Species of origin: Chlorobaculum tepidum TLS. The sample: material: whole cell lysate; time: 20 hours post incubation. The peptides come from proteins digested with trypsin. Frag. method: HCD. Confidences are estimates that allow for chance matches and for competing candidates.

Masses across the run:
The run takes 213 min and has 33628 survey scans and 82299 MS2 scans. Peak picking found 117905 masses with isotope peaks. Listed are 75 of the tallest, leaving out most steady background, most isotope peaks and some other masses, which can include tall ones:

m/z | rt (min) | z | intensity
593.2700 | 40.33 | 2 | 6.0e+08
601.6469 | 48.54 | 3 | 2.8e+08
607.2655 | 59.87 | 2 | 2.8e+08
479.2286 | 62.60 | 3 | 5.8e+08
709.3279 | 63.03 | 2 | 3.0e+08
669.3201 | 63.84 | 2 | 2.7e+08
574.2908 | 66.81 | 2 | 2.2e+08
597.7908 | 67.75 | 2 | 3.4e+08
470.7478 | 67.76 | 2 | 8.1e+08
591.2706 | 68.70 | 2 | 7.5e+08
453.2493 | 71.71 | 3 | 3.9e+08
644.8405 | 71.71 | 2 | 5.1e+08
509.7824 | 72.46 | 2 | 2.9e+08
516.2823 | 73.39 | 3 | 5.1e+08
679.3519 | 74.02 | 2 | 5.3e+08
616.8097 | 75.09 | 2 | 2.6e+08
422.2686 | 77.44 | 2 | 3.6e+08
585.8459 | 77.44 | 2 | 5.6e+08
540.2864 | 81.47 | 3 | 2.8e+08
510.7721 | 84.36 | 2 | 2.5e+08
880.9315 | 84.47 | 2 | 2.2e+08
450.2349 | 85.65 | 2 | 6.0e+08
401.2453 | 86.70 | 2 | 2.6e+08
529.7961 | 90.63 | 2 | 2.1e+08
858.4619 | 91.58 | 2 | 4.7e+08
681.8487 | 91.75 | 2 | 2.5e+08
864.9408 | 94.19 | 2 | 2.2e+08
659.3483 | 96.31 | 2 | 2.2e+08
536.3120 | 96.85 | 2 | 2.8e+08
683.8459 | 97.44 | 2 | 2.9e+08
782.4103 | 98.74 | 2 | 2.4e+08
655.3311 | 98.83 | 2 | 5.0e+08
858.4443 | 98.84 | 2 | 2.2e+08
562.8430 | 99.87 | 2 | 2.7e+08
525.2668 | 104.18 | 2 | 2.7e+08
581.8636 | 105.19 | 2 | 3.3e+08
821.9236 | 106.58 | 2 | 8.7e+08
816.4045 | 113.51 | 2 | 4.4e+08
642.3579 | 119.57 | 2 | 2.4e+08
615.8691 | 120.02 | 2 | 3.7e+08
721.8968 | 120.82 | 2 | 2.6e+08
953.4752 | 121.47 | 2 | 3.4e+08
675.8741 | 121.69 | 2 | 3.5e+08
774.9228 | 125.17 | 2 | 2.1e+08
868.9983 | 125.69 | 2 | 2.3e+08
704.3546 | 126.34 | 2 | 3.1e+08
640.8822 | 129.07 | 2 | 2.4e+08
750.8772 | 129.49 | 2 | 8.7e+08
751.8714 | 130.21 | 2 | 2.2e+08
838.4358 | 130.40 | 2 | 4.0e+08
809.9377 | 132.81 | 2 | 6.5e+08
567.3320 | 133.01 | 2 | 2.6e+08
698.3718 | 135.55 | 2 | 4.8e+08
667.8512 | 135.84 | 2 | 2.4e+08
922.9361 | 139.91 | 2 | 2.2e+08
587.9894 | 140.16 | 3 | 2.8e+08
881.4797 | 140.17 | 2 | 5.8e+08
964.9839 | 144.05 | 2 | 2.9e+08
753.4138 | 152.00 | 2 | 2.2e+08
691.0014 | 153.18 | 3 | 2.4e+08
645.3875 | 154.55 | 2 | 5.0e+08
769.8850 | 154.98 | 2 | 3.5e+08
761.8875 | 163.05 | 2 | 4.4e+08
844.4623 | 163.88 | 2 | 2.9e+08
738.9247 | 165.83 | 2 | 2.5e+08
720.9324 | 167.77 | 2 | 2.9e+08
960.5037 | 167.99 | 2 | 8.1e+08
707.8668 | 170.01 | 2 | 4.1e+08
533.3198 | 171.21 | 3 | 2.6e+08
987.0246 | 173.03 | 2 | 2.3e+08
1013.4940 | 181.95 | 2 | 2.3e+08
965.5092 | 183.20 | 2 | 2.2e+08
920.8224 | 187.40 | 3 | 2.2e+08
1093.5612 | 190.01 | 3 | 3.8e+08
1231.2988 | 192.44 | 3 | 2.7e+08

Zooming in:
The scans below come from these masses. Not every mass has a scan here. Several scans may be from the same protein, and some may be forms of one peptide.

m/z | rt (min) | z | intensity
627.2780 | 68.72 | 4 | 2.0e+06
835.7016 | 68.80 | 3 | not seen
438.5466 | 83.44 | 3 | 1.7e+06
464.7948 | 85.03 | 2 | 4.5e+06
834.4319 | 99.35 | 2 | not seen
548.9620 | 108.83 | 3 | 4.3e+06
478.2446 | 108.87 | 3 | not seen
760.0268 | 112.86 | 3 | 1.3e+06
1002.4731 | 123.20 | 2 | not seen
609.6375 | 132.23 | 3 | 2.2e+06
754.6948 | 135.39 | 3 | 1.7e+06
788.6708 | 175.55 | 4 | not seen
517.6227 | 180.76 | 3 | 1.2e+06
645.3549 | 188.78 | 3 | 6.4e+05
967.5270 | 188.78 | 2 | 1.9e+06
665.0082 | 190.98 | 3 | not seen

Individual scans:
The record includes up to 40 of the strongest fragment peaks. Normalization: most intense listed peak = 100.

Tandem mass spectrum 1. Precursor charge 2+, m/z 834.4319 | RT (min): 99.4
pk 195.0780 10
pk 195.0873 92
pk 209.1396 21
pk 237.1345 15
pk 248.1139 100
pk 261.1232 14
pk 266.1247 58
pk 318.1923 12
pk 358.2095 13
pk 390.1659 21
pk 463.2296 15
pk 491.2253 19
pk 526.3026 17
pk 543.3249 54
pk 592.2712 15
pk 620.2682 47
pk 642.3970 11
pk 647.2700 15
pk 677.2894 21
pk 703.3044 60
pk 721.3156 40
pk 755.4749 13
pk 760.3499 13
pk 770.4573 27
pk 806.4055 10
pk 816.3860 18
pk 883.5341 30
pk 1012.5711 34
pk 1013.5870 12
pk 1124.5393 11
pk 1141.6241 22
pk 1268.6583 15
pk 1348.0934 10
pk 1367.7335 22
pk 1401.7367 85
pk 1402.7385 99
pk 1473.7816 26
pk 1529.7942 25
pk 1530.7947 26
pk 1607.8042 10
Identified fragments: 543.3249 is y5, 642.3970 is y6, 755.4749 is y7, 883.5341 is y8, 1012.5711 is y9, 1141.6241 is y10, 1401.7367 is y12, 1529.7942 is y14, 195.0873 is b2, 266.1247 is b3, 1124.5393 is b10, 526.3026 is y5-NH3, 248.1139 is b3-H2O, 261.1232 is PY internal, 390.1659 is PYE internal, 647.2700 is PYEEQ internal, 760.3499 is PYEEQL internal, 1402.7385 is y12 iso1, 1530.7947 is y14 iso1
Leading candidate: HGAPYEEQLVPGTIR at M+1 [confident]
From: DNA polymerase III subunit alpha (dnaE, Q8KE50)

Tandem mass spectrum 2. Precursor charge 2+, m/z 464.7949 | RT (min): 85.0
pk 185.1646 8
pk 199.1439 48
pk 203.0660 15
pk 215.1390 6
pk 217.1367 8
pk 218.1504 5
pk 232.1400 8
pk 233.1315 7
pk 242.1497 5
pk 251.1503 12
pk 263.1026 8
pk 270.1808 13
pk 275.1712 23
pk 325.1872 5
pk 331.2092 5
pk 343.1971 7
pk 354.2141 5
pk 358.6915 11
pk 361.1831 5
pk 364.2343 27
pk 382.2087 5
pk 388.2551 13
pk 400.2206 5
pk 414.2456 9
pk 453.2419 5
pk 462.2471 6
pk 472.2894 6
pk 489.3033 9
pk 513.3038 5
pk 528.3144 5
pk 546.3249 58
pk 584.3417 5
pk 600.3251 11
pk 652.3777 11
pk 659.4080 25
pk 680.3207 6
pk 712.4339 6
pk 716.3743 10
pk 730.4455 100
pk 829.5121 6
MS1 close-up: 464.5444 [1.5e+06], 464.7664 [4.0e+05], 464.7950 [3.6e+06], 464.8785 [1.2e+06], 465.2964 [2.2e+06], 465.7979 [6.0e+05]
Identified fragments: 218.1504 is y2, 275.1712 is y3, 388.2551 is y4, 489.3033 is y5, 546.3249 is y6, 659.4080 is y7, 730.4455 is y8, 829.5121 is y9, 199.1439 is b2, 270.1808 is b3, 528.3144 is y6-H2O, 712.4339 is y8-H2O, 215.1390 is TL internal, 242.1497 is AIG internal, 343.1971 is AIGT internal
Leading candidate: VVAIGTLGAK [confident]
From: DNA polymerase III subunit alpha (dnaE, Q8KE50)

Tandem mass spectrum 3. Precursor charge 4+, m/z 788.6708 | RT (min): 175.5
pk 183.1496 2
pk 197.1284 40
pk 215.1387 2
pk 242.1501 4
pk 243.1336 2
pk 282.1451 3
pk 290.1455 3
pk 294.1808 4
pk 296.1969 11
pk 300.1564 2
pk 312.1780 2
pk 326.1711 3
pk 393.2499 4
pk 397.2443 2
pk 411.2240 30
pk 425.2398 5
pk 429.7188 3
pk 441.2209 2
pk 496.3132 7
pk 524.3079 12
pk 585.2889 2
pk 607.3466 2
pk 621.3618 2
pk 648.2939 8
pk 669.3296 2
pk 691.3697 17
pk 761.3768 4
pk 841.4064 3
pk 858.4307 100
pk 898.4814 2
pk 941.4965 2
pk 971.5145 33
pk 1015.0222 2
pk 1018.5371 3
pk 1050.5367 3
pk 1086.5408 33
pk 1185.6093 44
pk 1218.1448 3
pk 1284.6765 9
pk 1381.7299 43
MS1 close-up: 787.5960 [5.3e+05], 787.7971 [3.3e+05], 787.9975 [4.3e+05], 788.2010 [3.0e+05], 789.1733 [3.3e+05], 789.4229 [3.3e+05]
Identified fragments: 312.1780 is y2, 441.2209 is y3, 669.3296 is y5, 941.4965 is y17^2+, 1015.0222 is y18^2+, 1050.5367 is y19^2+, 242.1501 is b2, 1018.5371 is y19-CH4SO^2+
Leading candidate: LQPTTIGDIIAM(ox)SALYRPGALNAVIDEHR [probable]
From: DNA polymerase III subunit alpha (dnaE, Q8KE50)

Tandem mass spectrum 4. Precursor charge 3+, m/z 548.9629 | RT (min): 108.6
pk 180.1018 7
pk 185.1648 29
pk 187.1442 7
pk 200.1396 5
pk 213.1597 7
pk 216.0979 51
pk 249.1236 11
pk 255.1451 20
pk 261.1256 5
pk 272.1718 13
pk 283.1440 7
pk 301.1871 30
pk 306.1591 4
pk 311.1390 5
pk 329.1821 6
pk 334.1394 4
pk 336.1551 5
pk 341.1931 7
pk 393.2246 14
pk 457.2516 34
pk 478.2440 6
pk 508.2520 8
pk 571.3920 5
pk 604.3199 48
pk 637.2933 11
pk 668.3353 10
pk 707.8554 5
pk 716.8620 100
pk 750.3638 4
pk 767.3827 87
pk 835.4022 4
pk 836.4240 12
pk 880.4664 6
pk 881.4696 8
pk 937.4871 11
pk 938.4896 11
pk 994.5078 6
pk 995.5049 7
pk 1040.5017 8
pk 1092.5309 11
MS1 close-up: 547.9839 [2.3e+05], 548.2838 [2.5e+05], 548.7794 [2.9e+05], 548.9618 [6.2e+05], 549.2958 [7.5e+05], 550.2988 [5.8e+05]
Identified fragments: 393.2246 is y3, 508.2520 is y4, 637.2933 is y5, 1092.5309 is y10, 668.3353 is y12^2+, 716.8620 is y13^2+, 478.2440 is y13^3+, 213.1597 is b2, 707.8554 is y13-H2O^2+, 185.1648 is a2, 334.1394 is DAF internal, 341.1931 is PSR internal
Leading candidate: LVPSRPGTSLEDAFR [confident]
From: DNA polymerase III subunit alpha (dnaE, Q8KE50)

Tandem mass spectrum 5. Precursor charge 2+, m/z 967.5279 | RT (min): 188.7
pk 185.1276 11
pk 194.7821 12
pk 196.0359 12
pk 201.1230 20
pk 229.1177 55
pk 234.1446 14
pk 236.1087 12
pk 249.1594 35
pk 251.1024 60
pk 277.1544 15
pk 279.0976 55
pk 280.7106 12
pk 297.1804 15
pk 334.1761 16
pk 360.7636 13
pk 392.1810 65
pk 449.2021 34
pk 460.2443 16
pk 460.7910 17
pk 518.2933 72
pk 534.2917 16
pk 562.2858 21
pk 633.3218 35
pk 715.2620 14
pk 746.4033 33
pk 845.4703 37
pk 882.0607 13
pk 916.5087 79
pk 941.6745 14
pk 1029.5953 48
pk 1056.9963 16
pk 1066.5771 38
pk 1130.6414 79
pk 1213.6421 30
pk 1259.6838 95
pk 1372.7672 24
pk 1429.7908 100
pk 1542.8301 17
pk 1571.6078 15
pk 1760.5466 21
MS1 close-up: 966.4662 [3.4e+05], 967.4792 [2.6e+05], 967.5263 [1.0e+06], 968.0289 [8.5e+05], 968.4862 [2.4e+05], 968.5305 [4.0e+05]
Identified fragments: 518.2933 is y4, 633.3218 is y5, 746.4033 is y6, 845.4703 is y7, 916.5087 is y8, 1029.5953 is y9, 1130.6414 is y10, 1259.6838 is y11, 1372.7672 is y12, 1429.7908 is y13, 229.1177 is b2, 392.1810 is b3, 562.2858 is b5, 201.1230 is a2, 534.2917 is a5, 185.1276 is LA internal, 249.1594 is YL-CO internal, 251.1024 is DY-CO internal, 277.1544 is YL internal, 279.0976 is DY internal, 334.1761 is YLG internal, 449.2021 is DYLG internal
Leading candidate: IDYLGLETLAVIDETLR [confident]
From: DNA polymerase III subunit alpha (dnaE, Q8KE50)

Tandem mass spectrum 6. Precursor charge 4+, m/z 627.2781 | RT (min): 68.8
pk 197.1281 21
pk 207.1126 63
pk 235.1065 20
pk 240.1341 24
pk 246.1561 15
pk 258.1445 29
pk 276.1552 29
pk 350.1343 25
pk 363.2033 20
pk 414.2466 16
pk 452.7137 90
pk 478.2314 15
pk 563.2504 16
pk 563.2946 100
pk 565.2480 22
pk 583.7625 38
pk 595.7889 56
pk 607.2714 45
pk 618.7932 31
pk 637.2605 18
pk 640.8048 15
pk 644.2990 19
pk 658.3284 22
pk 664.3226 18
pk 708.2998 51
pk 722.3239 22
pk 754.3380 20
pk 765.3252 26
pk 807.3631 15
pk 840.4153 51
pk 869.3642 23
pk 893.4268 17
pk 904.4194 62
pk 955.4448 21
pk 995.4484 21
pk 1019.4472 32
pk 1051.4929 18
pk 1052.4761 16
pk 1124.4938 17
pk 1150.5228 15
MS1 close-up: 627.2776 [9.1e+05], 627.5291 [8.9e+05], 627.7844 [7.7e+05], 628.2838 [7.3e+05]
Identified fragments: 276.1552 is y2, 565.2480 is y5, 765.3252 is y7, 893.4268 is y8, 1051.4929 is y10, 583.7625 is y11^2+, 363.2033 is b3, 478.2314 is b4, 607.2714 is b5, 754.3380 is b6, 869.3642 is b7, 258.1445 is y2-H2O, 350.1343 is YAD internal
Leading candidate: KYADEFDQNDIDGTKAESSDEK at M+1 [confident]
From: DNA polymerase III subunit alpha (dnaE, Q8KE50)

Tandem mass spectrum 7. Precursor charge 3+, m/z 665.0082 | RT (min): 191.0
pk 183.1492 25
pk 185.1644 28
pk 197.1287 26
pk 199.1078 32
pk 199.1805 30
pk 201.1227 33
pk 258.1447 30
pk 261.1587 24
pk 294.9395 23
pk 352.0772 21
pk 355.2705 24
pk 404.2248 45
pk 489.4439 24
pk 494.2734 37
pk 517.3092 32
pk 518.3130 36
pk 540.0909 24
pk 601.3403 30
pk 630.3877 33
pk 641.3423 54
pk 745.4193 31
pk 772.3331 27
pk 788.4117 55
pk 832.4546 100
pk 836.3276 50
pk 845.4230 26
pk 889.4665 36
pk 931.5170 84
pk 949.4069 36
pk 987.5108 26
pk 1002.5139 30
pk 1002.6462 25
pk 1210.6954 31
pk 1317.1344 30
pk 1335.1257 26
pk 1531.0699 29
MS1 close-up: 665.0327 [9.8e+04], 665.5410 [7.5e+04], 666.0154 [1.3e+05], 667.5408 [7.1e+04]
Identified fragments: 404.2248 is y4, 517.3092 is y5, 630.3877 is y6, 745.4193 is y7, 832.4546 is y8, 931.5170 is y9, 836.3276 is b7, 949.4069 is b8, 772.3331 is b7-CH4SO
Leading candidate: M(ox)GYSAYFLIVSDLIAASR [probable]
From: DNA polymerase III subunit alpha (dnaE, Q8KE50)

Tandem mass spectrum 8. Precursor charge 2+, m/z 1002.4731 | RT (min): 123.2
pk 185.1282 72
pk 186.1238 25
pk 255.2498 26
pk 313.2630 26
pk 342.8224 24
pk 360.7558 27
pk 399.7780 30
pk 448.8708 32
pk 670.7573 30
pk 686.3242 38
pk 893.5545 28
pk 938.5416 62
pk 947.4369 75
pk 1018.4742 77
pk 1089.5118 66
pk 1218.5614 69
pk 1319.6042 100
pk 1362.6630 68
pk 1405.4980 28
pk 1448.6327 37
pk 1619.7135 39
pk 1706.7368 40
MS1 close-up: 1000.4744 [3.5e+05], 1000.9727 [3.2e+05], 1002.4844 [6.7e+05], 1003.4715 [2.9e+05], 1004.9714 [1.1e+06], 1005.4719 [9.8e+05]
Identified fragments: 686.3242 is y5, 947.4369 is y7, 1018.4742 is y8, 1089.5118 is y9, 1218.5614 is y10, 1319.6042 is y11, 1448.6327 is y12, 1619.7135 is y14, 1706.7368 is y15, 185.1282 is b2
Leading candidate: ALLSGNETEAANFANYYR [confident]
From: DNA polymerase III subunit alpha (dnaE, Q8KE50)

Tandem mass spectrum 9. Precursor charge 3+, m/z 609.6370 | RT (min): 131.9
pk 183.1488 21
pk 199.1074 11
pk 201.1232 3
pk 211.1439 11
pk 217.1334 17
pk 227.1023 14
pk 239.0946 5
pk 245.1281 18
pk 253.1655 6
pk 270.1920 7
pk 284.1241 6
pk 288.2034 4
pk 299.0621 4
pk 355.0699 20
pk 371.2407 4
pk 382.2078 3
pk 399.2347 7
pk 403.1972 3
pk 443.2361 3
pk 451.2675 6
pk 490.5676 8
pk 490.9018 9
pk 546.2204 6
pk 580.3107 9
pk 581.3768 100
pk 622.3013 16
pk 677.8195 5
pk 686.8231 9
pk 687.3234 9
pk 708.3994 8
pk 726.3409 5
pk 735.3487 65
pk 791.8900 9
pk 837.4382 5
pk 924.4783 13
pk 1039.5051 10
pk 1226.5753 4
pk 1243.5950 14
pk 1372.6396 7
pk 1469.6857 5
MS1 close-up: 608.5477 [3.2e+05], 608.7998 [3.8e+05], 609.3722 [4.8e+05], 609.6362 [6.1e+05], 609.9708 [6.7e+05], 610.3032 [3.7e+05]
Identified fragments: 288.2034 is y2, 451.2675 is y3, 580.3107 is y4, 708.3994 is y5, 837.4382 is y6, 924.4783 is y7, 1039.5051 is y8, 1243.5950 is y10, 622.3013 is y10^2+, 1372.6396 is y11, 686.8231 is y11^2+, 1469.6857 is y12, 735.3487 is y12^2+, 490.5676 is y12^3+, 791.8900 is y13^2+, 245.1281 is b2, 270.1920 is y2-H2O, 1226.5753 is y10-NH3, 677.8195 is y11-H2O^2+, 726.3409 is y12-H2O^2+, 217.1334 is a2, 183.1488 is PL-CO internal, 199.1074 is PE-CO internal, 211.1439 is PL internal, 227.1023 is PE internal, 284.1241 is PEG internal, 546.2204 is PEGFD internal, 490.9018 is y12^3+ iso1, 687.3234 is y11^2+ iso1
Leading candidate: FPLPEGFDSEKEYLR [confident]
From: DNA polymerase III subunit alpha (dnaE, Q8KE50)

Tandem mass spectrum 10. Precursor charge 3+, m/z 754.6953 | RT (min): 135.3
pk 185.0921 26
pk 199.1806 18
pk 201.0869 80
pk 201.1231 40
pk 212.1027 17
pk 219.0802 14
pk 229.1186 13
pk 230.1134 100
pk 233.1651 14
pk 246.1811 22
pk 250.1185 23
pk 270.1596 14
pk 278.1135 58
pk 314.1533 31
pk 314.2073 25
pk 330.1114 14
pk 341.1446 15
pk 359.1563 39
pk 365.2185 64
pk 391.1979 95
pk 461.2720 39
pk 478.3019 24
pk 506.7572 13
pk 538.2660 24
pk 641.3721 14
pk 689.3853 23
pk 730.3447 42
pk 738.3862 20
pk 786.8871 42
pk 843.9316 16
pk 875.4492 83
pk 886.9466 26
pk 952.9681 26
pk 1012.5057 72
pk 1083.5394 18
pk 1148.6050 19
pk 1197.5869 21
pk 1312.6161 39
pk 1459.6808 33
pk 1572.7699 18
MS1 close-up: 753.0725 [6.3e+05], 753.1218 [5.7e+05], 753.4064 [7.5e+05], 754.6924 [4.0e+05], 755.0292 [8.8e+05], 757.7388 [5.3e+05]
Identified fragments: 246.1811 is y2, 461.2720 is y4, 689.3853 is y6, 875.4492 is y8, 1012.5057 is y9, 506.7572 is y9^2+, 1083.5394 is y10, 1197.5869 is y11, 1312.6161 is y12, 1459.6808 is y13, 730.3447 is y13^2+, 1572.7699 is y14, 786.8871 is y14^2+, 886.9466 is y16^2+, 230.1134 is b3, 359.1563 is b4, 212.1027 is b3-H2O, 341.1446 is b4-H2O, 201.0869 is AE internal, 201.1231 is SL internal, 219.0802 is MS internal, 229.1186 is LD internal, 314.2073 is SLL internal
Leading candidate: SAAEMSLLFDNAHGELDNTVK [confident]
From: DNA polymerase III subunit alpha (dnaE, Q8KE50)

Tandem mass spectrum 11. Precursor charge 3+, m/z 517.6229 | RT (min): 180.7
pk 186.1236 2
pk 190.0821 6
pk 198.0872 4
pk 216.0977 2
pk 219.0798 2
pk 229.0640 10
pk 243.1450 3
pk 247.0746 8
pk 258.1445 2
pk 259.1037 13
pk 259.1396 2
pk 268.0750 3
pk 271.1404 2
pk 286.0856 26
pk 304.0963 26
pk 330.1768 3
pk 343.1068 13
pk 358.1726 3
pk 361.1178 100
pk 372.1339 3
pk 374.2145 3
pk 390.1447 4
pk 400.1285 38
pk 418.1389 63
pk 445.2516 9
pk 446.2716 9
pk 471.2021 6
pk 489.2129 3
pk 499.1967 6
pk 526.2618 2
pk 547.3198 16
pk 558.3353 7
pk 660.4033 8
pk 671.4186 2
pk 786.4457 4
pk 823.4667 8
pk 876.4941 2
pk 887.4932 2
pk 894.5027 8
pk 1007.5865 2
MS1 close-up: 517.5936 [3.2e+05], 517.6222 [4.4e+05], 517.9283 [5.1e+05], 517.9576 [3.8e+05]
Identified fragments: 446.2716 is y4, 547.3198 is y5, 660.4033 is y6, 823.4667 is y7, 894.5027 is y8, 1007.5865 is y9, 216.0977 is b3, 259.1396 is y2-NH3, 186.1236 is y3-H2O^2+, 876.4941 is y8-H2O, 198.0872 is b3-H2O, 526.2618 is b7-H2O
Leading candidate: GSAAGSIIAYLTGITR [probable]
From: DNA polymerase III subunit alpha (dnaE, Q8KE50)

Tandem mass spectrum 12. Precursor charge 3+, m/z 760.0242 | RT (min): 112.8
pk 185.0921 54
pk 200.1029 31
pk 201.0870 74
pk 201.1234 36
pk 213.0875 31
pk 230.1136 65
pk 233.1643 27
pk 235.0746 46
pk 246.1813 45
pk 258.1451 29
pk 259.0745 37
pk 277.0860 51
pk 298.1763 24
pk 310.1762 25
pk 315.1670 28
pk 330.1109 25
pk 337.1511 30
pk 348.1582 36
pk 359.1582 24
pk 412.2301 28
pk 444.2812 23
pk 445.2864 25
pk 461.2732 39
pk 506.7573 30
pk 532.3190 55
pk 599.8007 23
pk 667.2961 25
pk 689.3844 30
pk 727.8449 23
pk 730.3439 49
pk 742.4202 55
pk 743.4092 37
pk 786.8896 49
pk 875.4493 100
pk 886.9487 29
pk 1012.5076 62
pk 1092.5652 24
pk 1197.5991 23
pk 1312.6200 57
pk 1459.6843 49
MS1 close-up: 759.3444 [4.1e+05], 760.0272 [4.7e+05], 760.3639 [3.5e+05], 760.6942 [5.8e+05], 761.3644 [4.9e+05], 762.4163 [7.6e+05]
Relative to scan 10, the neutral mass is about 15.99 Da heavier. Shared peaks include scan 10's y9, y9^2+, y11, y12, y13, y13^2+, y14^2+ and y16^2+.
Identified fragments: 246.1813 is y2, 461.2732 is y4, 689.3844 is y6, 875.4493 is y8, 1012.5076 is y9, 506.7573 is y9^2+, 1197.5991 is y11, 1312.6200 is y12, 1459.6843 is y13, 730.3439 is y13^2+, 786.8896 is y14^2+, 886.9487 is y16^2+, 230.1136 is b3, 359.1582 is b4, 201.0870 is AE internal, 201.1234 is SL internal, 235.0746 is M(ox)S internal, 259.0745 is EM(ox)-H2O internal, 277.0860 is EM(ox) internal, 315.1670 is NTV internal, 348.1582 is M(ox)SL internal
Leading candidate: SAAEM(ox)SLLFDNAHGELDNTVK [confident]
From: DNA polymerase III subunit alpha (dnaE, Q8KE50)

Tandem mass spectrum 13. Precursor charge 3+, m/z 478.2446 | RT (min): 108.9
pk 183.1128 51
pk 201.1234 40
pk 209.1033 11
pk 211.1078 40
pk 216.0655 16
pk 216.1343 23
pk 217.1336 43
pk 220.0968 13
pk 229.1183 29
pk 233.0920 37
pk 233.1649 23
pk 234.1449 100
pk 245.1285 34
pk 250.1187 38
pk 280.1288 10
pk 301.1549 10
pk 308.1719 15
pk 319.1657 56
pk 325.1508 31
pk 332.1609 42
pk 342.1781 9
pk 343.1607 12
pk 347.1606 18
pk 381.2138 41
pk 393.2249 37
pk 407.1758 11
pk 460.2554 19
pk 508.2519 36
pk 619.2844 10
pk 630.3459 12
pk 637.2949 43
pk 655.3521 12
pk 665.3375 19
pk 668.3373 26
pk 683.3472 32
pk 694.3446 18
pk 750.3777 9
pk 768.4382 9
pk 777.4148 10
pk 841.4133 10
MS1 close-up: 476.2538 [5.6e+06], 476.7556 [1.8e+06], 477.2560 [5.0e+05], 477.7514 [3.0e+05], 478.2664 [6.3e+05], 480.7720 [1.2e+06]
Relative to scan 4, the neutral mass is about 212.15 Da lighter. The peaks in common include scan 4's y3, y4, y5 and y12^2+.
Identified fragments: 393.2249 is y3, 508.2519 is y4, 637.2949 is y5, 750.3777 is y6, 668.3373 is y12^2+, 683.3472 is b7, 342.1781 is b7^2+, 619.2844 is y5-H2O, 665.3375 is b7-H2O, 655.3521 is a7, 343.1607 is PGTS internal
Leading candidate: PSRPGTSLEDAFR [probable]
From: DNA polymerase III subunit alpha (dnaE, Q8KE50)

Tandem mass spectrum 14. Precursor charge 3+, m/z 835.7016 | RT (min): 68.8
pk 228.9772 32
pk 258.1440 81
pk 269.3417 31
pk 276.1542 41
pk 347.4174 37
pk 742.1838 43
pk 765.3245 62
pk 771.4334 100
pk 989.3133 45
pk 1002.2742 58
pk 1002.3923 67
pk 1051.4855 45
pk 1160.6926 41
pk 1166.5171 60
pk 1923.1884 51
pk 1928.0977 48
Identified fragments: 276.1542 is y2, 765.3245 is y7, 1051.4855 is y10, 1166.5171 is y11, 258.1440 is y2-H2O
Leading candidate: KYADEFDQNDIDGTKAESSDEK [possible]
From: DNA polymerase III subunit alpha (dnaE, Q8KE50), if the peptide is right

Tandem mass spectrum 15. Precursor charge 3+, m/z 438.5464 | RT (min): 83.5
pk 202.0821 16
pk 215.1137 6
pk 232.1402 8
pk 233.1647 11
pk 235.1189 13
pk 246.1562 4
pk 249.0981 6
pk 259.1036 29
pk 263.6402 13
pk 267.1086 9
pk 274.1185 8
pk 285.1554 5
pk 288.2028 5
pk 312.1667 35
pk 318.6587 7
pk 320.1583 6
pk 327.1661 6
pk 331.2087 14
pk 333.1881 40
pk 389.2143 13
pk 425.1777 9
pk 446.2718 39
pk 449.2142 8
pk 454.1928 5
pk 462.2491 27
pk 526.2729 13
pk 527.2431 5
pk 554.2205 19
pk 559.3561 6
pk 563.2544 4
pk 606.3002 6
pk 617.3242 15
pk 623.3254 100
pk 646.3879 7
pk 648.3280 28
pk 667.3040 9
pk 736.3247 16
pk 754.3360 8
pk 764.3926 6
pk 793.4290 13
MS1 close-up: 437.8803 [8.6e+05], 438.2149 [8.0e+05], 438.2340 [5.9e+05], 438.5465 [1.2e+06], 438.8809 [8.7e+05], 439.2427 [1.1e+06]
Identified fragments: 389.2143 is y3, 526.2729 is y4, 263.6402 is y4^2+, 623.3254 is y5, 312.1667 is y5^2+, 793.4290 is y7, 606.3002 is y5-NH3, 259.1036 is SNG internal, 285.1554 is NGL internal, 449.2142 is PHVD internal
Leading candidate: DGFSNGLPHVDR [probable]
From: DNA polymerase III subunit alpha (dnaE, Q8KE50)

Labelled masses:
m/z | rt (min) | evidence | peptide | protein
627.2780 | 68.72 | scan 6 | KYADEFDQNDIDGTKAESSDEK at M+1 | dnaE
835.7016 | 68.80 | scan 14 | KYADEFDQNDIDGTKAESSDEK (uncertain) | dnaE, if the peptide is right
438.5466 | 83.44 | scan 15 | DGFSNGLPHVDR | dnaE
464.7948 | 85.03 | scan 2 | VVAIGTLGAK | dnaE
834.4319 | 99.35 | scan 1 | HGAPYEEQLVPGTIR at M+1 | dnaE
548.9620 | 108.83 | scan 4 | LVPSRPGTSLEDAFR | dnaE
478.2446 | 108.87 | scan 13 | PSRPGTSLEDAFR | dnaE
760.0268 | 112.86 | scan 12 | SAAEM(ox)SLLFDNAHGELDNTVK | dnaE
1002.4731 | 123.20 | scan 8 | ALLSGNETEAANFANYYR | dnaE
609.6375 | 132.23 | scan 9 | FPLPEGFDSEKEYLR | dnaE
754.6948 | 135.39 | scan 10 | SAAEMSLLFDNAHGELDNTVK | dnaE
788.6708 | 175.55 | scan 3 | LQPTTIGDIIAM(ox)SALYRPGALNAVIDEHR | dnaE
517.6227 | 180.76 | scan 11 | GSAAGSIIAYLTGITR | dnaE
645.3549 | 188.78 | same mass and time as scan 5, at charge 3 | IDYLGLETLAVIDETLR | dnaE
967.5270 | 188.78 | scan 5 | IDYLGLETLAVIDETLR | dnaE
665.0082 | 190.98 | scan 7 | M(ox)GYSAYFLIVSDLIAASR | dnaE

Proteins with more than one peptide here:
- Scans 1, 2, 3, 4, 5, 6, 7, 8, 9, 10, 11, 12, 13 and 15: 13 peptides of DNA polymerase III subunit alpha (dnaE, Q8KE50). These scans cover residues 114-125, 149-166, 180-194, 249-269, 288-302, 338-355, 366-381, 433-442, 465-479, 543-564, 583-599 and 648-676 of its 1190 residues. Scan 14 may belong here too.